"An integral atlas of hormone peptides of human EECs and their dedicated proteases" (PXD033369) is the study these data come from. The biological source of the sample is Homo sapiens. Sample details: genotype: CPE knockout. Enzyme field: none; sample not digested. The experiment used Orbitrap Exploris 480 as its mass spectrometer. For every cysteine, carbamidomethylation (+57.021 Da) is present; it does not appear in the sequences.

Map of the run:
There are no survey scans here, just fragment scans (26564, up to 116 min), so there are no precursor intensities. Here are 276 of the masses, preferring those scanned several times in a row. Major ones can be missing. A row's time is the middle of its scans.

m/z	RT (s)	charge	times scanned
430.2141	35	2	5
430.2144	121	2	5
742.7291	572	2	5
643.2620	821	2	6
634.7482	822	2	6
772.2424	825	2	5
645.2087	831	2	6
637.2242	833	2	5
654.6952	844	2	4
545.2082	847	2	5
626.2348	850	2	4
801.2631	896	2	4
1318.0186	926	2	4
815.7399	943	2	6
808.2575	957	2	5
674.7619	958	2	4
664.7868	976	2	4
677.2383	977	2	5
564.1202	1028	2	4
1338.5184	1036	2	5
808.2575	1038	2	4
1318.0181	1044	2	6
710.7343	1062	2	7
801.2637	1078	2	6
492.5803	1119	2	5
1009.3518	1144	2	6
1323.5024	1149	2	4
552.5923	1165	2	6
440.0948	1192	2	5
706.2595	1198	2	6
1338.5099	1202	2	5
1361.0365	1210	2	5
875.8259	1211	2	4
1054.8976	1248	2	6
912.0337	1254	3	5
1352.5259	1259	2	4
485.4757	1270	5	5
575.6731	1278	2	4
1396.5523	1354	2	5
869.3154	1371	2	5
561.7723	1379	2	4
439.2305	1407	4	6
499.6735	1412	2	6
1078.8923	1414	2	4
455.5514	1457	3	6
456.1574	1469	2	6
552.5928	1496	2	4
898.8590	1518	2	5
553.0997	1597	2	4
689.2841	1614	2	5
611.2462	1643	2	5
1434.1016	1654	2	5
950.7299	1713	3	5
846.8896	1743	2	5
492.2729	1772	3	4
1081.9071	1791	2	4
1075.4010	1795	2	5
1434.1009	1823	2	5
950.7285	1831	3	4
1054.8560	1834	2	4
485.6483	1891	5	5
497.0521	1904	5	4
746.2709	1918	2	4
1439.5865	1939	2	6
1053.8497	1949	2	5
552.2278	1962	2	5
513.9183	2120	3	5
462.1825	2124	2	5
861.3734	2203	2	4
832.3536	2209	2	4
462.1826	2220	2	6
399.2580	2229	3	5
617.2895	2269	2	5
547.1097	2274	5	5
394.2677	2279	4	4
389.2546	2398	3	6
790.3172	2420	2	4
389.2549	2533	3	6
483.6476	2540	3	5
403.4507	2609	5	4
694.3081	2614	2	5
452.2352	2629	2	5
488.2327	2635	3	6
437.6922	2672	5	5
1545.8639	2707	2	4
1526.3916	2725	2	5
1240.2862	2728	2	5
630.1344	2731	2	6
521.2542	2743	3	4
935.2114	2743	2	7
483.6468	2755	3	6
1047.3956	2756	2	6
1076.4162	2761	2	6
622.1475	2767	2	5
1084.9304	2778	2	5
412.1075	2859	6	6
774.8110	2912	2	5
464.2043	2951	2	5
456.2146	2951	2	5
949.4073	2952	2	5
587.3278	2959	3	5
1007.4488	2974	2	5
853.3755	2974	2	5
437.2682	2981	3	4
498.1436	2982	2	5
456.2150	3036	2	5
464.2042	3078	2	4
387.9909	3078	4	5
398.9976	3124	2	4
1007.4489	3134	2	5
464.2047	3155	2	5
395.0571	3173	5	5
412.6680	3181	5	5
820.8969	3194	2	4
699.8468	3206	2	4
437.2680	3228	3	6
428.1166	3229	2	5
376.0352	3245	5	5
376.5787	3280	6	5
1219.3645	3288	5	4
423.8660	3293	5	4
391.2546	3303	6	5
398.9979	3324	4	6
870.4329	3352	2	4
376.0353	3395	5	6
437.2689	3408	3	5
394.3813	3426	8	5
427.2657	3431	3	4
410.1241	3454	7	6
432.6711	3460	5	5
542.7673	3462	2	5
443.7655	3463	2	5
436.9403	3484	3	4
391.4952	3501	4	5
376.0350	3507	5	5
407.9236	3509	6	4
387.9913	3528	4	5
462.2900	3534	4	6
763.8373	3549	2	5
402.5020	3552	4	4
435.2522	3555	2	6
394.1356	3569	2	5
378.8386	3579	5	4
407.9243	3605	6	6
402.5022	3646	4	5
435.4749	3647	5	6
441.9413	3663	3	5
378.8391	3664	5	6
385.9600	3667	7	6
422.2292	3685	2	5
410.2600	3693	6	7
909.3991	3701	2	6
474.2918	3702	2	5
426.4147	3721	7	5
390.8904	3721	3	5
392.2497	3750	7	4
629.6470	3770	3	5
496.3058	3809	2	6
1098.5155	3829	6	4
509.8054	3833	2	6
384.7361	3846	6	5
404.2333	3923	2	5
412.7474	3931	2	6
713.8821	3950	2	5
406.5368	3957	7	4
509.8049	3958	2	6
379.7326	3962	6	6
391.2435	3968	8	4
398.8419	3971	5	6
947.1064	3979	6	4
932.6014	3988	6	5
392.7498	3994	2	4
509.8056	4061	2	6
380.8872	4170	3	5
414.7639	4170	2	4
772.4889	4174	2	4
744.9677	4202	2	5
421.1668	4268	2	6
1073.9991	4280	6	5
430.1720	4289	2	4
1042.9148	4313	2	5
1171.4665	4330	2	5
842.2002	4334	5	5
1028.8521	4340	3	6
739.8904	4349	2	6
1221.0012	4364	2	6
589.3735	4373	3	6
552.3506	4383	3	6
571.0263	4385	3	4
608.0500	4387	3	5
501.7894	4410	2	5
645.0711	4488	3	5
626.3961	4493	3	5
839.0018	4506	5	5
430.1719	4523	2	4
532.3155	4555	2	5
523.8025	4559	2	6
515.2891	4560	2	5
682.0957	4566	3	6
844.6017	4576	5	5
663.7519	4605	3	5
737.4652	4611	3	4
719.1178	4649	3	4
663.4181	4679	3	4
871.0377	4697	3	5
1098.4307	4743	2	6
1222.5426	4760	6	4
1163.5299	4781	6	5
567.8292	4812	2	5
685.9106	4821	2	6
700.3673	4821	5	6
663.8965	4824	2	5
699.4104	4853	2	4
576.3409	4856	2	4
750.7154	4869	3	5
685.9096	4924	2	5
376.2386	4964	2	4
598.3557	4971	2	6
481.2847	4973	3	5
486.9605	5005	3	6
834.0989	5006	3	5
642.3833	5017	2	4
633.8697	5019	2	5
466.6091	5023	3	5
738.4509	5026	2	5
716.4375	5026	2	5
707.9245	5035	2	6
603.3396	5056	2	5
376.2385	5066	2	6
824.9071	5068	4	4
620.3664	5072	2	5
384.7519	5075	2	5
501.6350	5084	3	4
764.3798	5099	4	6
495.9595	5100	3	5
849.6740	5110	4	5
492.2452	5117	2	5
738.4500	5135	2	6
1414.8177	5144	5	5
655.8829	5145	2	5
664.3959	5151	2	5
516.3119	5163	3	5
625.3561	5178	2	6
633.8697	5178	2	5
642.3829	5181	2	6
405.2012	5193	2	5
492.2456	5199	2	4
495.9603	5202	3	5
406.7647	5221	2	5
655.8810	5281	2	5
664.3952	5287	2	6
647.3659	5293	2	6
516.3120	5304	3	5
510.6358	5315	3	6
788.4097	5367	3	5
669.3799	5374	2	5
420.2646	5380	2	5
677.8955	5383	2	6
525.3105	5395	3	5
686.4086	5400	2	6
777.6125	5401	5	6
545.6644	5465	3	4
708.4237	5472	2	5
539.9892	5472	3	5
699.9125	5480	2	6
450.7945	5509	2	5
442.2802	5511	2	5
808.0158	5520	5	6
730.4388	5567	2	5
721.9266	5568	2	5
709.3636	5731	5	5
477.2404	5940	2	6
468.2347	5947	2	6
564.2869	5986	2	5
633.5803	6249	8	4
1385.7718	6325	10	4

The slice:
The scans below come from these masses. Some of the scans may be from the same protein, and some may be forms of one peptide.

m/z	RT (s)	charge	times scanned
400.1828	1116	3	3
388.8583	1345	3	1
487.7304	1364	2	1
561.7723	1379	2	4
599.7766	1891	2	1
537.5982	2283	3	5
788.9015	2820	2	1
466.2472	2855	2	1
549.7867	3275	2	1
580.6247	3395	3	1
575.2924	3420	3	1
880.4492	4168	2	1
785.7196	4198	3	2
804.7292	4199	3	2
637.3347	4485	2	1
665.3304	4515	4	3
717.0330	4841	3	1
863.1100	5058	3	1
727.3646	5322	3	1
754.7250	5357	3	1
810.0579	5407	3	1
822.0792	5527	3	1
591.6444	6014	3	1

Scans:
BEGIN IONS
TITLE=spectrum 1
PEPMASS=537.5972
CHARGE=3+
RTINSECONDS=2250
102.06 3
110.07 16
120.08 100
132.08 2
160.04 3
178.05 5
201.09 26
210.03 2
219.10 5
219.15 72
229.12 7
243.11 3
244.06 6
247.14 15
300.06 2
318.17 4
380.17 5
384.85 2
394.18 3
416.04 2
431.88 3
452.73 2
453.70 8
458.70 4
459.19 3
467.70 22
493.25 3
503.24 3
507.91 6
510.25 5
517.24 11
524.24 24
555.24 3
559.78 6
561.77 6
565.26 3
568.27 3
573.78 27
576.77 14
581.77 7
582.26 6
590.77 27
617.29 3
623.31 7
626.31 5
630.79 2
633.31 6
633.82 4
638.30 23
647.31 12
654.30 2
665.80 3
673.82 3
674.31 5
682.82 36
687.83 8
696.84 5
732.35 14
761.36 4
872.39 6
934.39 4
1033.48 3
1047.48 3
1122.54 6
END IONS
Ions assigned: 102.06 is imm. E; 110.07 is imm. H; 120.08 is imm. F; 201.09 is y(2)-H2O; 219.10 is y(2); 219.15 is a(2); 229.12 is int(VE); 243.11 is int(NQ); 247.14 is b(2); 318.17 is y(3); 380.17 is int(NQH); 493.25 is y(9)²⁺; 561.77 is y(10)²⁺; 581.77 is b(10)-H2O²⁺; 582.26 is b(10)-NH3²⁺; 590.77 is b(10)²⁺; 617.29 is y(11)-NH3²⁺; 626.31 is b(5); 638.30 is b(11)-H2O²⁺; 647.31 is b(11)²⁺; 673.82 is y(12)-H2O²⁺; 674.31 is y(12)-NH3²⁺; 682.82 is y(12)²⁺; 687.83 is b(12)-H2O²⁺; 696.84 is b(12)²⁺; 732.35 is y(13)²⁺; 761.36 is b(13)²⁺; 872.39 is y(8); 1122.54 is y(10)
Match: FVNQHLCGSHLVEA, near certain

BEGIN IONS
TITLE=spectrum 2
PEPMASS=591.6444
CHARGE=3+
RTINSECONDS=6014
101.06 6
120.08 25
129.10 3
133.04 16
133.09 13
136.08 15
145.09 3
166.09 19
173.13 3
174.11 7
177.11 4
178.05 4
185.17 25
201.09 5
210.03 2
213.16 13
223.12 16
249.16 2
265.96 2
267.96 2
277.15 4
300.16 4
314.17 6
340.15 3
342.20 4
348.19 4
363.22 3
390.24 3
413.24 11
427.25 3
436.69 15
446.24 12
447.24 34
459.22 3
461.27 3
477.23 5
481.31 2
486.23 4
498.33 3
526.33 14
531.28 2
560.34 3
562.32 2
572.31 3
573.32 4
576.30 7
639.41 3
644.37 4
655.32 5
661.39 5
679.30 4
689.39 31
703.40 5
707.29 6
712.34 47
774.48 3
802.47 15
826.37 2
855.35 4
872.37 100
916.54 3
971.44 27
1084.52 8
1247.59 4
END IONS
Ions assigned: 120.08 is imm. F; 133.04 is imm. C(cam); 136.08 is imm. Y; 166.09 is y(1); 185.17 is a(2); 201.09 is int(EA); 213.16 is b(2); 249.16 is int(LY-CO); 277.15 is int(LY); 300.16 is int(VEA); 314.17 is int(EAL); 342.20 is b(3); 348.19 is int(ALY); 390.24 is int(LYL); 413.24 is b(4); 436.69 is y(7)²⁺; 461.27 is int(ALYL); 477.23 is int(EALY); 486.23 is y(8)²⁺; 655.32 is y(5); 661.39 is a(6); 689.39 is b(6); 712.34 is y(6); 774.48 is a(7); 802.47 is b(7); 855.35 is y(7)-NH3; 872.37 is y(7); 971.44 is y(8); 1084.52 is y(9); 1247.59 is y(10)
Match: LVEALYLVCGERGFF, very likely

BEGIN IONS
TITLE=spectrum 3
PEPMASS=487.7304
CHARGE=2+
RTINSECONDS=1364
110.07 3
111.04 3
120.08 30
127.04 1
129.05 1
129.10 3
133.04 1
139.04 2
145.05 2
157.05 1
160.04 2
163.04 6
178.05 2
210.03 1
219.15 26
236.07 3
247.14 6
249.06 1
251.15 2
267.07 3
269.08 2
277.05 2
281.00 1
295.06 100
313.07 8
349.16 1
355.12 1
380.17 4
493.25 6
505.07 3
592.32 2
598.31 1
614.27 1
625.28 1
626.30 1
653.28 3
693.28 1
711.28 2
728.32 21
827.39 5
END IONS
Compared with scan 1, the neutral mass is about 636.32 Da lighter. The peaks in common include that scan's b(2) and b(5). Moved by the same mass: scan 1's y(8) to 236.07 (y(2) here).
Ions assigned: 110.07 is imm. H; 120.08 is imm. F; 133.04 is imm. C(cam); 219.15 is a(2); 236.07 is y(2); 247.14 is b(2); 349.16 is y(3); 380.17 is int(NQH); 493.25 is int(NQHL); 598.31 is a(5); 614.27 is y(5); 626.30 is b(5); 711.28 is y(6)-NH3; 728.32 is y(6); 827.39 is y(7)
Match: FVNQHLCG, near certain

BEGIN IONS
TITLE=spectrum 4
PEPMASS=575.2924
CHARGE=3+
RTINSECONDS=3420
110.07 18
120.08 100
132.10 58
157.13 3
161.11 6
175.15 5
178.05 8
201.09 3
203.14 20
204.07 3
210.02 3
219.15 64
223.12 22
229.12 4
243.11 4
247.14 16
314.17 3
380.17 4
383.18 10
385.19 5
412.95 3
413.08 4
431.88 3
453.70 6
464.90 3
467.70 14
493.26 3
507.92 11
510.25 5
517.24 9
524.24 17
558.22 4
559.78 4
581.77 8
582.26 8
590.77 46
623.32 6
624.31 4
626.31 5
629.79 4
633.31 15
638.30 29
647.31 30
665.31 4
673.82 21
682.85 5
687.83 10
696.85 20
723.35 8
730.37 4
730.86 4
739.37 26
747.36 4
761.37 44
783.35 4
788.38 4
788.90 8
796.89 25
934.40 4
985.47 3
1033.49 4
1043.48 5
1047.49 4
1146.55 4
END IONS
Relative to scan 1, the neutral mass is about 113.09 Da heavier. Shared peaks include scan 1's b(2), b(5), b(10)²⁺, b(11)²⁺, b(12)²⁺ and b(13)²⁺. Moved by the same mass, divided by the ion's charge: that scan's y(8) to 985.47 (y(9) here), y(12)²⁺ to 739.37 (y(13)²⁺ here), y(13)²⁺ to 788.90 (y(14)²⁺ here).
Ions assigned: 110.07 is imm. H; 120.08 is imm. F; 132.10 is y(1); 201.09 is int(EA); 203.14 is y(2); 219.15 is a(2); 229.12 is int(VE); 243.11 is int(NQ); 247.14 is b(2); 314.17 is y(3)-H2O; 380.17 is int(NQH); 581.77 is b(10)-H2O²⁺; 582.26 is b(10)-NH3²⁺; 590.77 is b(10)²⁺; 626.31 is b(5); 647.31 is b(11)²⁺; 696.85 is b(12)²⁺; 730.37 is y(13)-H2O²⁺; 730.86 is y(13)-NH3²⁺; 739.37 is y(13)²⁺; 761.37 is b(13)²⁺; 788.90 is y(14)²⁺; 796.89 is b(14)²⁺; 985.47 is y(9); 1043.48 is b(9)
Match: FVNQHLCGSHLVEAL, near certain

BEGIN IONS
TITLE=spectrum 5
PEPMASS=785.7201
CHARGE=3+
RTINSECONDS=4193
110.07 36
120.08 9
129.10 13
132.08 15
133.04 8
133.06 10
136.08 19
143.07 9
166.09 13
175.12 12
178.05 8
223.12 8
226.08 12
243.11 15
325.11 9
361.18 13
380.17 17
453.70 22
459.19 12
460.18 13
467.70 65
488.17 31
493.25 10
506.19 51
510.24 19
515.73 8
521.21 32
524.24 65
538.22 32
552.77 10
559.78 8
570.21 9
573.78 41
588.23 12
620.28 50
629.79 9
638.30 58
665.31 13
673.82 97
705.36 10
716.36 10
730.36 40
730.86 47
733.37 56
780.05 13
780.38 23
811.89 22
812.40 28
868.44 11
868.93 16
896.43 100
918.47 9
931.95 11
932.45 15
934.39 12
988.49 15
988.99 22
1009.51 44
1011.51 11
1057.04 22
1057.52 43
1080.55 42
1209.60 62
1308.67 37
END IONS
Ions assigned: 110.07 is imm. H; 133.04 is imm. C(cam); 136.08 is imm. Y; 175.12 is y(1); 226.08 is b(2)-NH3; 243.11 is b(2); 361.18 is y(3); 380.17 is b(3); 459.19 is b(8)-NH3²⁺; 467.70 is b(8)²⁺; 493.25 is b(4); 515.73 is b(9)-NH3²⁺; 521.21 is y(4); 524.24 is b(9)²⁺; 573.78 is b(10)²⁺; 620.28 is y(5); 629.79 is b(11)-NH3²⁺; 638.30 is b(11)²⁺; 665.31 is b(12)-NH3²⁺; 673.82 is b(12)²⁺; 730.36 is b(13)²⁺; 730.86 is b(13)²⁺ iso1; 733.37 is y(6); 811.89 is b(14)²⁺; 812.40 is b(14)²⁺ iso1; 868.44 is b(15)²⁺; 868.93 is b(15)²⁺ iso1; 896.43 is y(7); 931.95 is y(16)²⁺; 932.45 is y(16)²⁺ iso1; 934.39 is b(8); 988.49 is y(17)²⁺; 988.99 is y(17)²⁺ iso1; 1009.51 is y(8); 1080.55 is y(9); 1209.60 is y(10); 1308.67 is y(11)
Match: NQHLCGSHLVEALYLVCGER, near certain

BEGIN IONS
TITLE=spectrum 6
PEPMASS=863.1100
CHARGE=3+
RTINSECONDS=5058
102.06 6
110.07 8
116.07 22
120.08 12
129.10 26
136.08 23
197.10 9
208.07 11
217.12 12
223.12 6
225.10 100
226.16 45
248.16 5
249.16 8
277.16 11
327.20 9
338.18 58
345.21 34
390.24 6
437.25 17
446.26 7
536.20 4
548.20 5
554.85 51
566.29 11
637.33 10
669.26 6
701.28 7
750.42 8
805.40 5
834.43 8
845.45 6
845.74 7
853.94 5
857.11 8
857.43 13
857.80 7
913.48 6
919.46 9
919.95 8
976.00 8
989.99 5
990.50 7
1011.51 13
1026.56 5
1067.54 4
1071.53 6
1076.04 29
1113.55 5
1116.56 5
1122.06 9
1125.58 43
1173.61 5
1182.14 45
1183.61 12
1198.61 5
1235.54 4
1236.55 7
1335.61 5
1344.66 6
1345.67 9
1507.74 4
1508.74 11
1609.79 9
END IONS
Ions assigned: 102.06 is y(1)-H2O; 110.07 is imm. H; 116.07 is y(2)-NH3²⁺; 120.08 is imm. F; 136.08 is imm. Y; 197.10 is a(2); 225.10 is b(2); 226.16 is int(PK); 248.16 is y(2); 249.16 is int(LY-CO); 277.16 is int(LY); 327.20 is y(3)-H2O; 338.18 is b(3); 345.21 is y(3); 390.24 is int(LYL); 437.25 is b(4); 446.26 is y(4); 566.29 is b(5); 637.33 is b(6); 750.42 is b(7); 834.43 is b(15)-NH3²⁺; 857.11 is parent-H2O³⁺; 857.43 is parent-NH3³⁺; 913.48 is b(8); 919.46 is y(15)²⁺; 976.00 is y(16)²⁺; 989.99 is b(17)²⁺; 990.50 is b(17)²⁺ iso1; 1011.51 is y(17)²⁺; 1026.56 is b(9); 1067.54 is y(18)-NH3²⁺; 1071.53 is b(18)²⁺; 1076.04 is y(18)²⁺; 1113.55 is b(19)-NH3²⁺; 1122.06 is b(19)²⁺; 1125.58 is y(19)²⁺; 1173.61 is y(20)-NH3²⁺
Match: SHLVEALYLVCGERGFFYTPKT, near certain

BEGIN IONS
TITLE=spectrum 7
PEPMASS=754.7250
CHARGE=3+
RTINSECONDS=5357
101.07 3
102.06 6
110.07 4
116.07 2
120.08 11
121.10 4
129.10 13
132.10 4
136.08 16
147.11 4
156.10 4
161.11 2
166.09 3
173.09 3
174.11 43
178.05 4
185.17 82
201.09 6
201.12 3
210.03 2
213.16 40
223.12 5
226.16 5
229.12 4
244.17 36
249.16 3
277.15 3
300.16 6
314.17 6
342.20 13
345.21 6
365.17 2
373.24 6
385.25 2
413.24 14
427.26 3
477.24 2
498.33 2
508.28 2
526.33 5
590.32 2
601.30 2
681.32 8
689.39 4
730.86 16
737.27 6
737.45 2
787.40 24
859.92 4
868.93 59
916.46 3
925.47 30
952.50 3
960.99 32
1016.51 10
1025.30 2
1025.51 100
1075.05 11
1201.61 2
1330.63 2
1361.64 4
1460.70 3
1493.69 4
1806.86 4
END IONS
Compared with scan 2, the neutral mass is about 489.24 Da heavier. The peaks in common include scan 2's b(2), b(3), b(4) and b(6). Shifted by that mass, divided by the ion's charge: scan 2's y(6) to 1201.61 (y(10) here), y(7) to 1361.64 (y(11) here), y(7)²⁺ to 681.32 (y(11)²⁺ here), y(8) to 1460.70 (y(12) here), y(8)²⁺ to 730.86 (y(12)²⁺ here).
Ions assigned: 102.06 is imm. E; 120.08 is imm. F; 129.10 is y(1)-H2O; 136.08 is imm. Y; 147.11 is y(1); 173.09 is int(EA-CO); 185.17 is a(2); 201.09 is int(EA); 201.12 is int(VE-CO); 213.16 is b(2); 226.16 is y(2)-H2O; 229.12 is int(VE); 244.17 is y(2); 249.16 is int(LY-CO); 277.15 is int(LY); 300.16 is int(VEA); 314.17 is int(EAL); 342.20 is b(3); 345.21 is y(3); 385.25 is a(4); 413.24 is b(4); 477.24 is int(EALY); 498.33 is a(5); 508.28 is y(4); 526.33 is b(5); 601.30 is y(10)²⁺; 681.32 is y(11)²⁺; 689.39 is b(6); 730.86 is y(12)²⁺; 787.40 is y(13)²⁺; 859.92 is y(14)-H2O²⁺; 868.93 is y(14)²⁺; 916.46 is y(15)-H2O²⁺; 925.47 is y(15)²⁺; 960.99 is y(16)²⁺; 1016.51 is y(17)-H2O²⁺; 1025.51 is y(17)²⁺; 1075.05 is y(18)²⁺; 1201.61 is y(10); 1361.64 is y(11); 1460.70 is y(12)
Match: LVEALYLVCGERGFFYTPK, near certain

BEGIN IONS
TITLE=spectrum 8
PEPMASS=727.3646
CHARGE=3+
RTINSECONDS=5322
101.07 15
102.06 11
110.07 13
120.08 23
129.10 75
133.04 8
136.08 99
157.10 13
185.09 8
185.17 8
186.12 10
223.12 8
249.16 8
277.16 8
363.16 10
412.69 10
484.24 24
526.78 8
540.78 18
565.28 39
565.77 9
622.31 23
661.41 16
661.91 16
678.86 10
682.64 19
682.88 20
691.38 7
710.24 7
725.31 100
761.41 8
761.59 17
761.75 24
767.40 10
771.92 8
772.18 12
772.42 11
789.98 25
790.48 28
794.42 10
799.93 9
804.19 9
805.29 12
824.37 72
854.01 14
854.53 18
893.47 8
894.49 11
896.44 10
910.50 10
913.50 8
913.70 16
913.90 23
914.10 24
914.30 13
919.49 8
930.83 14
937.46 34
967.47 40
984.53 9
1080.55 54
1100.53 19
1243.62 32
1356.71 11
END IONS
Ions assigned: 102.06 is imm. E; 110.07 is imm. H; 120.08 is imm. F; 133.04 is imm. C(cam); 136.08 is imm. Y; 249.16 is int(LY-CO); 277.16 is int(LY); 363.16 is y(6)²⁺; 412.69 is y(7)²⁺; 484.24 is b(9)²⁺; 540.78 is b(10)²⁺; 565.28 is y(5); 622.31 is b(11)²⁺; 678.86 is b(12)²⁺; 725.31 is y(6); 824.37 is y(7); 896.44 is b(8); 937.46 is y(8); 967.47 is b(9); 1080.55 is b(10); 1100.53 is y(9); 1243.62 is b(11); 1356.71 is b(12)
Match: LCGSHLVEALYLVCGERGF, very likely

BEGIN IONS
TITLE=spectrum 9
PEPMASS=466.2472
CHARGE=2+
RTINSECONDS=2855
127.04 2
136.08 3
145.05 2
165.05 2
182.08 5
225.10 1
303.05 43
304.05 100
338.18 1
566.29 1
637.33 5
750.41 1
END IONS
Relative to scan 6, the neutral mass is about 1655.83 Da lighter. Shared peaks include that scan's b(2), b(3), b(5), b(6) and b(7).
Ions assigned: 136.08 is imm. Y; 182.08 is y(1); 225.10 is b(2); 338.18 is b(3); 566.29 is b(5); 637.33 is b(6); 750.41 is b(7)
Match: SHLVEALY, very likely

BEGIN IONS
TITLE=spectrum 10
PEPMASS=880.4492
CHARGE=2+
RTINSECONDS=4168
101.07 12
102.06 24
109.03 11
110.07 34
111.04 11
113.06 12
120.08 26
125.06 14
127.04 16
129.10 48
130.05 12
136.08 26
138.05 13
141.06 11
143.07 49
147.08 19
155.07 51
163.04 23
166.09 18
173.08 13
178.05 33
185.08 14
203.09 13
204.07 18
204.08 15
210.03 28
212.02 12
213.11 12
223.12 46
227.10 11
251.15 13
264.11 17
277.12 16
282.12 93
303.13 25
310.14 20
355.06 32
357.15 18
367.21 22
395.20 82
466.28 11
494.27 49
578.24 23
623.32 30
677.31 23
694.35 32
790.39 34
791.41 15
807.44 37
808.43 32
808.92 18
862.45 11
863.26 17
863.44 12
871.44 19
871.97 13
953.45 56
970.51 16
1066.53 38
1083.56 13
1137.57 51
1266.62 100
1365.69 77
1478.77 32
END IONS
Ions assigned: 102.06 is imm. E; 110.07 is imm. H; 136.08 is imm. Y; 251.15 is int(HL); 264.11 is b(3)-H2O; 282.12 is b(3); 367.21 is a(4); 395.20 is b(4); 466.28 is a(5); 494.27 is b(5); 578.24 is y(5); 623.32 is b(6); 677.31 is y(6); 694.35 is b(7); 790.39 is y(7); 807.44 is b(8); 808.43 is y(14)²⁺; 871.44 is parent-H2O²⁺; 953.45 is y(8); 970.51 is b(9); 1066.53 is y(9); 1137.57 is y(10); 1266.62 is y(11); 1365.69 is y(12); 1478.77 is y(13)
Match: GSHLVEALYLVCGERG, near certain

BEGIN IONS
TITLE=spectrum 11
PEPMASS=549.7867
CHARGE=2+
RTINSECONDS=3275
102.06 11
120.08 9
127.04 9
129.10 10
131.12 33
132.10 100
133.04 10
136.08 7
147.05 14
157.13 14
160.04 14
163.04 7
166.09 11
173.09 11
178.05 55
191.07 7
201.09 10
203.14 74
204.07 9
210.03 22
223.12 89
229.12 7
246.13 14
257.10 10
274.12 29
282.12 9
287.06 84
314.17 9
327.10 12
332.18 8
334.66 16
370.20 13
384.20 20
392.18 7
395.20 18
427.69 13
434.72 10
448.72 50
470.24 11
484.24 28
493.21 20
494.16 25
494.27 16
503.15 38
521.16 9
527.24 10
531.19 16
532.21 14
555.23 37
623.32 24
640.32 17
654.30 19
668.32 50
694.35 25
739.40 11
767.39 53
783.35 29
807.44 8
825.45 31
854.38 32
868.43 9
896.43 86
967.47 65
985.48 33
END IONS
Against scan 4, this peptide measures about 625.30 Da lighter. Shared peaks include scan 4's y(1), y(2) and y(9). Moved by the same mass, divided by the ion's charge: scan 4's b(11)²⁺ to 334.66 (b(6)²⁺ here), b(12)²⁺ to 384.20 (b(7)²⁺ here), b(13)²⁺ to 448.72 (b(8)²⁺ here), b(14)²⁺ to 484.24 (b(9)²⁺ here).
Ions assigned: 102.06 is imm. E; 132.10 is y(1); 133.04 is imm. C(cam); 173.09 is int(EA-CO); 201.09 is int(EA); 203.14 is y(2); 229.12 is int(VE); 246.13 is a(2); 274.12 is b(2); 282.12 is int(GSH); 314.17 is y(3)-H2O; 332.18 is y(3); 334.66 is b(6)²⁺; 384.20 is b(7)²⁺; 395.20 is int(GSHL); 448.72 is b(8)²⁺; 484.24 is b(9)²⁺; 527.24 is a(5); 555.23 is b(5); 640.32 is a(6); 668.32 is b(6); 767.39 is b(7); 807.44 is y(8)-H2O; 825.45 is y(8); 868.43 is a(8); 896.43 is b(8); 967.47 is b(9); 985.48 is y(9)
Match: LCGSHLVEAL, near certain

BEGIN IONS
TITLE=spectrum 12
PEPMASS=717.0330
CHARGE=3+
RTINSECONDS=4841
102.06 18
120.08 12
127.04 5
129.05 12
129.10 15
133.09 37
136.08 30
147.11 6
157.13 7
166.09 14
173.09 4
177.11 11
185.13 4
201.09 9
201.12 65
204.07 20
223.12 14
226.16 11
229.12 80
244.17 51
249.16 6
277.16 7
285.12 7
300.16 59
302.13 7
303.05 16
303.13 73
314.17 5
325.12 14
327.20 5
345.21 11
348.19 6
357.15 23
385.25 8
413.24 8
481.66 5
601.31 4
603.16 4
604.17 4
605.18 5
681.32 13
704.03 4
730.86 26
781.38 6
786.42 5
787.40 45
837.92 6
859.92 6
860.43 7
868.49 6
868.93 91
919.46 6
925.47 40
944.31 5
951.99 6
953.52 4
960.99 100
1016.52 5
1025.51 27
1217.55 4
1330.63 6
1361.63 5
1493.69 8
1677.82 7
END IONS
Relative to scan 7, this peptide measures about 113.08 Da lighter. Recurring here: that scan's y(11), y(11)²⁺, y(12)²⁺, y(13)²⁺, y(14)²⁺, y(15)²⁺, y(16)²⁺ and y(17)²⁺. Moved by the same mass: that scan's b(4) to 300.16 (b(3) here), b(5) to 413.24 (b(4) here).
Ions assigned: 102.06 is imm. E; 120.08 is imm. F; 129.10 is y(1)-H2O; 136.08 is imm. Y; 147.11 is y(1); 157.13 is int(AL-CO); 173.09 is int(EA-CO); 185.13 is int(AL); 201.09 is int(EA); 201.12 is a(2); 226.16 is y(2)-H2O; 229.12 is b(2); 244.17 is y(2); 249.16 is int(LY-CO); 277.16 is int(LY); 300.16 is b(3); 314.17 is int(EAL); 327.20 is y(3)-H2O; 345.21 is y(3); 348.19 is int(ALY); 385.25 is a(4); 413.24 is b(4); 601.31 is y(10)²⁺; 681.32 is y(11)²⁺; 730.86 is y(12)²⁺; 787.40 is y(13)²⁺; 859.92 is y(14)-H2O²⁺; 860.43 is y(14)-H2O²⁺ iso1; 868.93 is y(14)²⁺; 925.47 is y(15)²⁺; 951.99 is y(16)-H2O²⁺; 960.99 is y(16)²⁺; 1016.52 is y(17)-H2O²⁺; 1025.51 is y(17)²⁺; 1361.63 is y(11)
Match: VEALYLVCGERGFFYTPK, near certain

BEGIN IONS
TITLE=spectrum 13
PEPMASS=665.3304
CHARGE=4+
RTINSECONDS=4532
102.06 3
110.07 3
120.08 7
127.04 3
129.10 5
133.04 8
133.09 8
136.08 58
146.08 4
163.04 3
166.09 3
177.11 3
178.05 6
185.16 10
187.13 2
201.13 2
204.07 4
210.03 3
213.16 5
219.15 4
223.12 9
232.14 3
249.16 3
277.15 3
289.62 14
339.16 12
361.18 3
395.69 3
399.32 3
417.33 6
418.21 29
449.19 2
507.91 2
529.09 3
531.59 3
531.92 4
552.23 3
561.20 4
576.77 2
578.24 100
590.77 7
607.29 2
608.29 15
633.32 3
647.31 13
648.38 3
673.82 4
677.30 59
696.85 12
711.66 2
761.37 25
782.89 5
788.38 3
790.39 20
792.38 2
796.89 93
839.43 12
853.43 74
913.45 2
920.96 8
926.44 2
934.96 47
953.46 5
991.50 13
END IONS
Against scan 10, this peptide measures about 898.41 Da heavier. The peaks in common include that scan's y(5), y(6), y(7) and y(8).
Ions assigned: 102.06 is imm. E; 110.07 is imm. H; 120.08 is imm. F; 133.04 is imm. C(cam); 136.08 is imm. Y; 185.16 is int(LV-CO); 213.16 is int(LV); 219.15 is a(2); 232.14 is y(2); 249.16 is int(LY-CO); 277.15 is int(LY); 289.62 is y(5)²⁺; 339.16 is y(6)²⁺; 395.69 is y(7)²⁺; 418.21 is y(4); 507.91 is b(13)³⁺; 531.59 is b(14)³⁺; 531.92 is b(14)³⁺ iso1; 561.20 is y(5)-NH3; 578.24 is y(5); 590.77 is b(10)²⁺; 608.29 is b(5)-H2O; 647.31 is b(11)²⁺; 677.30 is y(6); 696.85 is b(12)²⁺; 761.37 is b(13)²⁺; 788.38 is b(14)-NH3²⁺; 790.39 is y(7); 796.89 is b(14)²⁺; 853.43 is b(15)²⁺; 926.44 is b(16)-NH3²⁺; 934.96 is b(16)²⁺; 953.46 is y(8); 991.50 is b(17)²⁺
Match: FVNQHLCGSHLVEALYLVCGERG, near certain

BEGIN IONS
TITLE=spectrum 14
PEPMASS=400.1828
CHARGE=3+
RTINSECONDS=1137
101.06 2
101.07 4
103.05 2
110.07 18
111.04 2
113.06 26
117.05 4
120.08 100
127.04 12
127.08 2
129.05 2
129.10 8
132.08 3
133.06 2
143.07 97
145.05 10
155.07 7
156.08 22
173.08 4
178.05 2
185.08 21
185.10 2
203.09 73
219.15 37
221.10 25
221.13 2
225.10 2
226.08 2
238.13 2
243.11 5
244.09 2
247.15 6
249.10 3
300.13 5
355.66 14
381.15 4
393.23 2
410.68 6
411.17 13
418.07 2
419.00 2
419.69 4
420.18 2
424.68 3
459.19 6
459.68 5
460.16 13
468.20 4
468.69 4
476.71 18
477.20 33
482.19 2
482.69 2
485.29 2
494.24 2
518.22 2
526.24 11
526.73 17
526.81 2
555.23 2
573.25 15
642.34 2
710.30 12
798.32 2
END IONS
Relative to scan 1, the neutral mass is about 412.24 Da lighter. Shared peaks include that scan's b(2). Shifted by that mass, divided by the ion's charge: scan 1's y(10) to 710.30 (y(6) here), y(10)²⁺ to 355.66 (y(6)²⁺ here), y(12)²⁺ to 476.71 (y(8)²⁺ here), y(13)²⁺ to 526.24 (y(9)²⁺ here).
Ions assigned: 101.07 is imm. Q; 110.07 is imm. H; 120.08 is imm. F; 156.08 is y(1); 219.15 is a(2); 225.10 is y(2)-H2O; 243.11 is y(2); 247.15 is b(2); 300.13 is y(3); 355.66 is y(6)²⁺; 410.68 is y(7)-H2O²⁺; 411.17 is y(7)-NH3²⁺; 419.69 is y(7)²⁺; 460.16 is y(4); 468.20 is y(8)-NH3²⁺; 476.71 is y(8)²⁺; 526.24 is y(9)²⁺; 555.23 is y(5)-H2O; 573.25 is y(5); 710.30 is y(6)
Match: FVNQHLCGSH, very likely

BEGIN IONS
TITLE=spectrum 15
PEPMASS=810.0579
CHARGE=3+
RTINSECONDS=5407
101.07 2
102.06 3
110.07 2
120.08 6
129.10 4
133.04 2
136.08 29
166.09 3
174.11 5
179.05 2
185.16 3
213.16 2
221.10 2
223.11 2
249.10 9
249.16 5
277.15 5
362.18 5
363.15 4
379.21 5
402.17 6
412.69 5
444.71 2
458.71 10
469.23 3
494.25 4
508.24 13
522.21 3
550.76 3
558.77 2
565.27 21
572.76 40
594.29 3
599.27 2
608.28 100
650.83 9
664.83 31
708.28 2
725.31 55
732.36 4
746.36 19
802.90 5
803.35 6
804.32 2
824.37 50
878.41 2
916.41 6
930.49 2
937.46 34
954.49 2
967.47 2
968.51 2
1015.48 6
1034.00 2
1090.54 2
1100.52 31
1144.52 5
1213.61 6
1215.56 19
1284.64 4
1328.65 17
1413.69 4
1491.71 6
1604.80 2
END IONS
Against scan 8, this peptide measures about 248.08 Da heavier. Shared peaks include that scan's y(5), y(6), y(6)²⁺, y(7), y(7)²⁺, y(8) and y(9). Shifted by that mass, divided by the ion's charge: that scan's b(8) to 1144.52 (b(10) here), b(9) to 1215.56 (b(11) here), b(9)²⁺ to 608.28 (b(11)²⁺ here), b(10) to 1328.65 (b(12) here), b(10)²⁺ to 664.83 (b(12)²⁺ here).
Ions assigned: 101.07 is imm. Q; 102.06 is imm. E; 110.07 is imm. H; 120.08 is imm. F; 133.04 is imm. C(cam); 136.08 is imm. Y; 166.09 is y(1); 185.16 is int(LV-CO); 213.16 is int(LV); 221.10 is a(2); 223.11 is y(2); 249.10 is b(2); 249.16 is int(LY-CO); 277.15 is int(LY); 362.18 is b(3); 363.15 is y(6)²⁺; 379.21 is y(3); 402.17 is b(7)²⁺; 412.69 is y(7)²⁺; 458.71 is b(8)²⁺; 469.23 is y(8)²⁺; 522.21 is b(4); 550.76 is y(9)²⁺; 565.27 is y(5); 572.76 is b(10)²⁺; 608.28 is b(11)²⁺; 664.83 is b(12)²⁺; 708.28 is y(6)-NH3; 725.31 is y(6); 746.36 is b(13)²⁺; 802.90 is b(14)²⁺; 824.37 is y(7); 916.41 is b(8); 937.46 is y(8); 1015.48 is b(9); 1034.00 is y(18)²⁺; 1090.54 is y(19)²⁺; 1100.52 is y(9); 1144.52 is b(10); 1213.61 is y(10); 1215.56 is b(11); 1284.64 is y(11); 1328.65 is b(12); 1413.69 is y(12); 1491.71 is b(13); 1604.80 is b(14)
Match: (pyro)-QHLCGSHLVEALYLVCGERGF, near certain

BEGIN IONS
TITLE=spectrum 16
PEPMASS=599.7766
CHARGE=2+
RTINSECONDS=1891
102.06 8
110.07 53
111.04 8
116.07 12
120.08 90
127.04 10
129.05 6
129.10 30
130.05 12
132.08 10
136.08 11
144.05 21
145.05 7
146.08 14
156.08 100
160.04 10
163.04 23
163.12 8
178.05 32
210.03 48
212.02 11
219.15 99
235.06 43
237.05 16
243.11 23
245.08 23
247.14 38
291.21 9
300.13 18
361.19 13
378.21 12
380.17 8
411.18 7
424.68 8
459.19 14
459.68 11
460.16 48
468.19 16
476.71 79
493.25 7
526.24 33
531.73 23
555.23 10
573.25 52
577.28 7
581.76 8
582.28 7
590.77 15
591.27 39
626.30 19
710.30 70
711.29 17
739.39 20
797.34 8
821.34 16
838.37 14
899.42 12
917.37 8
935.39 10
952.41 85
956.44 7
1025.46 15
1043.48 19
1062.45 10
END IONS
Same neutral mass as scan 14, at another charge, but 13 min later. Shared peaks include that scan's y(1), y(2), y(3), y(4), y(5), y(6), y(8)²⁺ and y(9)²⁺.
Ions assigned: 110.07 is imm. H; 120.08 is imm. F; 156.08 is y(1); 219.15 is a(2); 243.11 is y(2); 247.14 is b(2); 300.13 is y(3); 361.19 is b(3); 380.17 is int(NQH); 460.16 is y(4); 468.19 is y(8)-NH3²⁺; 476.71 is y(8)²⁺; 526.24 is y(9)²⁺; 573.25 is y(5); 590.77 is parent-H2O²⁺; 591.27 is parent-NH3²⁺; 626.30 is b(5); 710.30 is y(6); 739.39 is b(6); 821.34 is y(7)-NH3; 838.37 is y(7); 899.42 is b(7); 935.39 is y(8)-NH3; 952.41 is y(8); 956.44 is b(8); 1025.46 is b(9)-H2O; 1043.48 is b(9)
Match: FVNQHLCGSH, near certain

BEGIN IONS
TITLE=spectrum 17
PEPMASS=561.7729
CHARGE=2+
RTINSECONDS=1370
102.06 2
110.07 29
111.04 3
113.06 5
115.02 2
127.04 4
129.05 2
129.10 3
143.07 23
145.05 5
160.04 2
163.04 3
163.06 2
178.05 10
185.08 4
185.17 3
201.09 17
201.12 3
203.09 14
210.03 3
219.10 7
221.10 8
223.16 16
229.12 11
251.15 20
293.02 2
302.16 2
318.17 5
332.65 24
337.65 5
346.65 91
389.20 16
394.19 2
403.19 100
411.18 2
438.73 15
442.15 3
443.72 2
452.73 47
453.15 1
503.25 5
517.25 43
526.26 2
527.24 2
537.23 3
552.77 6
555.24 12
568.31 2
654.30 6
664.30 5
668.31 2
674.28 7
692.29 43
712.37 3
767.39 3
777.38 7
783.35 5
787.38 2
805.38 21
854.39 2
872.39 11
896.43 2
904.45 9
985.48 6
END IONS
Against scan 1, this peptide measures about 488.24 Da lighter. Shared peaks include scan 1's y(2), y(3) and y(8). Shifted by that mass, divided by the ion's charge: scan 1's b(10)²⁺ to 346.65 (b(6)²⁺ here), b(11)²⁺ to 403.19 (b(7)²⁺ here), b(12)²⁺ to 452.73 (b(8)²⁺ here), b(13)²⁺ to 517.25 (b(9)²⁺ here).
Ions assigned: 102.06 is imm. E; 110.07 is imm. H; 201.09 is y(2)-H2O; 201.12 is int(VE-CO); 219.10 is y(2); 223.16 is a(2); 229.12 is int(VE); 251.15 is b(2); 318.17 is y(3); 337.65 is b(6)-H2O²⁺; 346.65 is b(6)²⁺; 403.19 is b(7)²⁺; 411.18 is b(3); 442.15 is int(CGSH); 443.72 is b(8)-H2O²⁺; 452.73 is b(8)²⁺; 517.25 is b(9)²⁺; 537.23 is b(5)-H2O; 552.77 is parent-H2O²⁺; 555.24 is b(5); 568.31 is y(5); 664.30 is a(6); 674.28 is b(6)-H2O; 692.29 is b(6); 712.37 is y(7); 777.38 is a(7); 805.38 is b(7); 854.39 is y(8)-H2O; 872.39 is y(8); 904.45 is b(8); 985.48 is y(9)
Match: HLCGSHLVEA, near certain

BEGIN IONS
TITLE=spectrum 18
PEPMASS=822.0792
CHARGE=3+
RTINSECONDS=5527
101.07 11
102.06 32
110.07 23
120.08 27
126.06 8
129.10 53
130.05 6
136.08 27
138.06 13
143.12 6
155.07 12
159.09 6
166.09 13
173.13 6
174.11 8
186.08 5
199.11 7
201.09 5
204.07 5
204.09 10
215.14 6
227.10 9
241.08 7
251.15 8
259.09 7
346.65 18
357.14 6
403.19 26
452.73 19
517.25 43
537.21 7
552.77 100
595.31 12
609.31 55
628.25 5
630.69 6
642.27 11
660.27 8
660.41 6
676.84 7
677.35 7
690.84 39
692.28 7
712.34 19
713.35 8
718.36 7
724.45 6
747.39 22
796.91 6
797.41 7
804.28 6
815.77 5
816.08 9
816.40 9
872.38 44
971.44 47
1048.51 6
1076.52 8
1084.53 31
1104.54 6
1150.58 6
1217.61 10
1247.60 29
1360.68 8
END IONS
Compared with scan 2, this peptide measures about 691.30 Da heavier. Shared peaks include that scan's y(1), y(6), y(7), y(8), y(9) and y(10). Moved by the same mass: that scan's b(4) to 1104.54 (b(10) here).
Ions assigned: 102.06 is imm. E; 110.07 is imm. H; 120.08 is imm. F; 136.08 is imm. Y; 166.09 is y(1); 201.09 is int(EA); 251.15 is b(2); 346.65 is b(6)²⁺; 403.19 is b(7)²⁺; 452.73 is b(8)²⁺; 517.25 is b(9)²⁺; 552.77 is b(10)²⁺; 609.31 is b(11)²⁺; 690.84 is b(12)²⁺; 712.34 is y(6); 747.39 is b(13)²⁺; 796.91 is b(14)²⁺; 797.41 is b(14)²⁺ iso1; 816.40 is parent-NH3³⁺; 872.38 is y(7); 971.44 is y(8); 1076.52 is b(19)²⁺; 1084.53 is y(9); 1104.54 is b(10); 1217.61 is b(11); 1247.60 is y(10); 1360.68 is y(11)
Match: HLCGSHLVEALYLVCGERGFF, very likely

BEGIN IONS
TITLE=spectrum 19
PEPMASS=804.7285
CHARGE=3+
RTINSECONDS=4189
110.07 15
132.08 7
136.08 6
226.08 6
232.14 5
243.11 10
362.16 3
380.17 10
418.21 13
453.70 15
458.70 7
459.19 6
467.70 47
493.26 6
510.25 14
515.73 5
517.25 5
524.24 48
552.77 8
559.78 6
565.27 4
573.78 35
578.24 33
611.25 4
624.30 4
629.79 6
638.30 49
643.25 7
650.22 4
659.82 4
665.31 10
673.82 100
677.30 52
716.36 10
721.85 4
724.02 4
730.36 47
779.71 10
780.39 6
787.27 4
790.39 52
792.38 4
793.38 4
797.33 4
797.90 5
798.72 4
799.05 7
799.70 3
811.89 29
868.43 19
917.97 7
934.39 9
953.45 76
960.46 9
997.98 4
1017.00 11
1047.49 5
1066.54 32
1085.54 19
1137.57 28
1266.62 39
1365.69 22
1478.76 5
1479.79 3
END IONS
Relative to scan 5, the neutral mass is about 57.03 Da heavier. Shared peaks include that scan's b(8)²⁺, b(9)²⁺, b(10)²⁺, b(11)²⁺, b(12)²⁺, b(13)²⁺, b(14)²⁺ and b(15)²⁺. Shifted by that mass: that scan's y(1) to 232.14 (y(2) here), y(3) to 418.21 (y(4) here), y(4) to 578.24 (y(5) here), y(5) to 677.30 (y(6) here), y(6) to 790.39 (y(7) here).
Ions assigned: 110.07 is imm. H; 136.08 is imm. Y; 226.08 is b(2)-NH3; 232.14 is y(2); 243.11 is b(2); 362.16 is b(3)-H2O; 380.17 is b(3); 418.21 is y(4); 458.70 is b(8)-H2O²⁺; 459.19 is b(8)-NH3²⁺; 467.70 is b(8)²⁺; 493.26 is b(4); 515.73 is b(9)-NH3²⁺; 524.24 is b(9)²⁺; 565.27 is b(10)-NH3²⁺; 573.78 is b(10)²⁺; 578.24 is y(5); 629.79 is b(11)-NH3²⁺; 638.30 is b(11)²⁺; 665.31 is b(12)-NH3²⁺; 673.82 is b(12)²⁺; 677.30 is y(6); 721.85 is b(13)-NH3²⁺; 730.36 is b(13)²⁺; 790.39 is y(7); 798.72 is parent-H2O³⁺; 799.05 is parent-NH3³⁺; 811.89 is b(14)²⁺; 868.43 is b(15)²⁺; 917.97 is b(16)²⁺; 934.39 is b(8); 953.45 is y(8); 960.46 is y(17)²⁺; 997.98 is b(17)²⁺; 1017.00 is y(18)²⁺; 1047.49 is b(9); 1066.54 is y(9); 1085.54 is y(19)²⁺; 1137.57 is y(10); 1266.62 is y(11); 1365.69 is y(12); 1478.76 is y(13)
Match: NQHLCGSHLVEALYLVCGERG, near certain

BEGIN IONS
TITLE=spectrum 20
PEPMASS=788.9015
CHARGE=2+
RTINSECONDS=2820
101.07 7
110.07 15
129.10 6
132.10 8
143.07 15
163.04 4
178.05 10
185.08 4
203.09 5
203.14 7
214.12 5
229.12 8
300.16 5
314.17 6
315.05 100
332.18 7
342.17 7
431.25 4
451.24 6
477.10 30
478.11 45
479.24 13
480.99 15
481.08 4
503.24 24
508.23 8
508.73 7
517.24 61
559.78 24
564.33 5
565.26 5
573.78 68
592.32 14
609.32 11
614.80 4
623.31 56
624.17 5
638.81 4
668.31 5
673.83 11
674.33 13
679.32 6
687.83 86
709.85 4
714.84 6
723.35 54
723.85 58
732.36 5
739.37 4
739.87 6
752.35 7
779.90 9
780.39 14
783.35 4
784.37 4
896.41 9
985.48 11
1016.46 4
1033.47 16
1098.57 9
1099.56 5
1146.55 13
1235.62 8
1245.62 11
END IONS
Relative to scan 4, the neutral mass is about 147.07 Da lighter. Shared peaks include scan 4's y(1), y(2), y(9) and y(13)²⁺. Shifted by that mass, divided by the ion's charge: scan 4's b(5) to 479.24 (b(4) here), b(9) to 896.41 (b(8) here), b(10)²⁺ to 517.24 (b(9)²⁺ here), b(11)²⁺ to 573.78 (b(10)²⁺ here), b(12)²⁺ to 623.31 (b(11)²⁺ here).
Ions assigned: 101.07 is imm. Q; 110.07 is imm. H; 132.10 is y(1); 203.14 is y(2); 214.12 is b(2); 229.12 is int(VE); 300.16 is int(VEA); 314.17 is y(3)-H2O; 332.18 is y(3); 342.17 is b(3); 431.25 is y(4); 451.24 is a(4); 479.24 is b(4); 508.23 is b(9)-H2O²⁺; 508.73 is b(9)-NH3²⁺; 517.24 is b(9)²⁺; 564.33 is a(5); 565.26 is b(10)-NH3²⁺; 573.78 is b(10)²⁺; 592.32 is b(5); 609.32 is y(11)-H2O²⁺; 614.80 is b(11)-NH3²⁺; 623.31 is b(11)²⁺; 673.83 is y(12)-NH3²⁺; 674.33 is y(12)-NH3²⁺ iso1; 679.32 is b(12)-NH3²⁺; 687.83 is b(12)²⁺; 714.84 is b(13)-NH3²⁺; 723.35 is b(13)²⁺; 723.85 is b(13)²⁺ iso1; 739.37 is y(13)²⁺; 739.87 is y(13)²⁺ iso1; 752.35 is b(6); 779.90 is parent-H2O²⁺; 780.39 is parent-NH3²⁺; 896.41 is b(8); 985.48 is y(9); 1033.47 is b(9); 1098.57 is y(10); 1146.55 is b(10); 1235.62 is y(11); 1245.62 is b(11)
Match: VNQHLCGSHLVEAL, near certain

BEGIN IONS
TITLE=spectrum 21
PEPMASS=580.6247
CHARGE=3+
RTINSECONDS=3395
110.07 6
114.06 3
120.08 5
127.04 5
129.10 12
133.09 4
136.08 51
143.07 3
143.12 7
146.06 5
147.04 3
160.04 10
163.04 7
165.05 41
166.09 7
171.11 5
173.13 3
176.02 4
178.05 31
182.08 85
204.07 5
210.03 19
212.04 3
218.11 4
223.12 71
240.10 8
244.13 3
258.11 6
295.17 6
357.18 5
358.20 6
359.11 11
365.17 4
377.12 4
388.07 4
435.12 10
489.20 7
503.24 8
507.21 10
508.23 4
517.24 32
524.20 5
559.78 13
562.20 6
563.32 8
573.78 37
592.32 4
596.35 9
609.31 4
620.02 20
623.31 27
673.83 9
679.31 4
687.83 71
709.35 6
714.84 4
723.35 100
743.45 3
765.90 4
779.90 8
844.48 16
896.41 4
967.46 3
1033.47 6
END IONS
Against scan 20, this peptide measures about 163.06 Da heavier. Recurring here: scan 20's b(5), b(8), b(9), b(9)²⁺, b(10)²⁺, b(11)²⁺, b(12)²⁺ and b(13)²⁺. Shifted by that mass: scan 20's y(1) to 295.17 (y(2) here).
Ions assigned: 110.07 is imm. H; 136.08 is imm. Y; 182.08 is y(1); 295.17 is y(2); 508.23 is b(9)-H2O²⁺; 517.24 is b(9)²⁺; 573.78 is b(10)²⁺; 592.32 is b(5); 623.31 is b(11)²⁺; 687.83 is b(12)²⁺; 714.84 is b(13)-NH3²⁺; 723.35 is b(13)²⁺; 779.90 is b(14)²⁺; 896.41 is b(8); 1033.47 is b(9)
Match: VNQHLCGSHLVEALY, near certain

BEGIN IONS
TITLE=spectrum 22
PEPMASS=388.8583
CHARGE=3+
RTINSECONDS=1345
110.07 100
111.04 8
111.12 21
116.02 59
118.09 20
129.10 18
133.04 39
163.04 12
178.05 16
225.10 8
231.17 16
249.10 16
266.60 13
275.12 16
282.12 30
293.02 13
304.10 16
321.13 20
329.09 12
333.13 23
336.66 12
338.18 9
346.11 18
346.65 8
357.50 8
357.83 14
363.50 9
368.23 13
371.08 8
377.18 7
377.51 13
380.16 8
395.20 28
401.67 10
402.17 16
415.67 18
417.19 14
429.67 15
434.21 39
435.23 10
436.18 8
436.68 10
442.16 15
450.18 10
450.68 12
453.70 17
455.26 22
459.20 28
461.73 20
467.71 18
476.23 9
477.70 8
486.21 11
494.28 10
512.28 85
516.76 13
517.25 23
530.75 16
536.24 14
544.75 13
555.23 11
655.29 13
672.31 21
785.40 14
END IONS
Compared with scan 5, the neutral mass is about 1190.59 Da lighter. The peaks in common include scan 5's b(3) and b(8)²⁺. Moved by the same mass, divided by the ion's charge: scan 5's y(11) to 118.09 (y(1) here), y(16)²⁺ to 336.66 (y(6)²⁺ here).
Ions assigned: 110.07 is imm. H; 118.09 is y(1); 133.04 is imm. C(cam); 225.10 is b(2)-H2O; 231.17 is y(2); 282.12 is int(GSH); 336.66 is y(6)²⁺; 338.18 is int(SHL); 346.65 is b(6)-H2O²⁺; 368.23 is y(3); 380.16 is b(3); 395.20 is int(GSHL); 455.26 is y(4); 461.73 is y(8)²⁺; 467.71 is b(8)²⁺; 476.23 is b(4)-NH3; 494.28 is y(5)-H2O; 512.28 is y(5); 516.76 is y(9)-H2O²⁺; 517.25 is y(9)-NH3²⁺; 672.31 is y(6); 785.40 is y(7)
Match: NQHLCGSHLV, near certain

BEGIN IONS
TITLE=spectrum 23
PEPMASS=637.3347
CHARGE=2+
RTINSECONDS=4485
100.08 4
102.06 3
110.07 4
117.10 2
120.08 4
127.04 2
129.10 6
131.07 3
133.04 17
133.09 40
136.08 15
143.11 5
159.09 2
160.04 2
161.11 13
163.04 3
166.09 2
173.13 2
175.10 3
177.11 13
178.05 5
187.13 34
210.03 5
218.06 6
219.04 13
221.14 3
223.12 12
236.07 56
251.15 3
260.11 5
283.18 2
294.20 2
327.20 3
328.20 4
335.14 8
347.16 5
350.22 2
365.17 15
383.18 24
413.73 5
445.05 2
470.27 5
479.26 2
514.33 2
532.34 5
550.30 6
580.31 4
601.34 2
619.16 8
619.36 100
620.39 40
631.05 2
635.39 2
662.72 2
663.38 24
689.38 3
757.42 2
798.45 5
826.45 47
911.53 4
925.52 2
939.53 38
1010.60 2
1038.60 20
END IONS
Ions assigned: 102.06 is imm. E; 110.07 is imm. H; 133.04 is imm. C(cam); 136.08 is imm. Y; 218.06 is y(2)-H2O; 236.07 is y(2); 251.15 is b(2); 335.14 is y(3); 350.22 is b(3); 413.73 is b(7)²⁺; 470.27 is b(8)²⁺; 479.26 is b(4); 550.30 is b(5); 635.39 is a(6); 663.38 is b(6); 798.45 is a(7); 826.45 is b(7); 911.53 is a(8); 939.53 is b(8); 1010.60 is a(9); 1038.60 is b(9)
Match: HLVEALYLVCG, near certain

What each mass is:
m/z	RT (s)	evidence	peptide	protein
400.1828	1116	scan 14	FVNQHLCGSH	INS (or a close relative)
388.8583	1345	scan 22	NQHLCGSHLV	INS (or a close relative)
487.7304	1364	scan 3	FVNQHLCG	INS (or a close relative)
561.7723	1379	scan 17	HLCGSHLVEA	INS (or a close relative)
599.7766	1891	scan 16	FVNQHLCGSH	INS (or a close relative)
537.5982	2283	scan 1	FVNQHLCGSHLVEA	INS (or a close relative)
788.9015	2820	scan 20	VNQHLCGSHLVEAL	INS (or a close relative)
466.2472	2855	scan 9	SHLVEALY	INS (or a close relative)
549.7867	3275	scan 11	LCGSHLVEAL	INS (or a close relative)
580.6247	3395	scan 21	VNQHLCGSHLVEALY	INS (or a close relative)
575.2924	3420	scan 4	FVNQHLCGSHLVEAL	INS (or a close relative)
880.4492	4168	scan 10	GSHLVEALYLVCGERG	INS (or a close relative)
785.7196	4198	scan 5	NQHLCGSHLVEALYLVCGER	INS (or a close relative)
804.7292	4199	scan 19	NQHLCGSHLVEALYLVCGERG	INS (or a close relative)
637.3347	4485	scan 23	HLVEALYLVCG	INS (or a close relative)
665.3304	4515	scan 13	FVNQHLCGSHLVEALYLVCGERG	INS (or a close relative)
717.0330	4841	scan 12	VEALYLVCGERGFFYTPK	INS (or a close relative)
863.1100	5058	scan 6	SHLVEALYLVCGERGFFYTPKT	INS (or a close relative)
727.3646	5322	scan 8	LCGSHLVEALYLVCGERGF	INS (or a close relative)
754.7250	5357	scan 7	LVEALYLVCGERGFFYTPK	INS (or a close relative)
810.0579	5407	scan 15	(pyro)-QHLCGSHLVEALYLVCGERGF	INS (or a close relative)
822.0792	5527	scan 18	HLCGSHLVEALYLVCGERGFF	INS (or a close relative)
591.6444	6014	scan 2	LVEALYLVCGERGFF	INS (or a close relative)

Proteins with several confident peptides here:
- Scans 1, 2, 3, 4, 5, 6, 7, 8, 9, 10, 11, 12, 13, 14, 15, 16, 17, 18, 19, 20, 21, 22 and 23: 22 peptides of Insulin (INS, P01308). These scans cover residues 25-54 of its 110 residues. Each could also come from a close relative.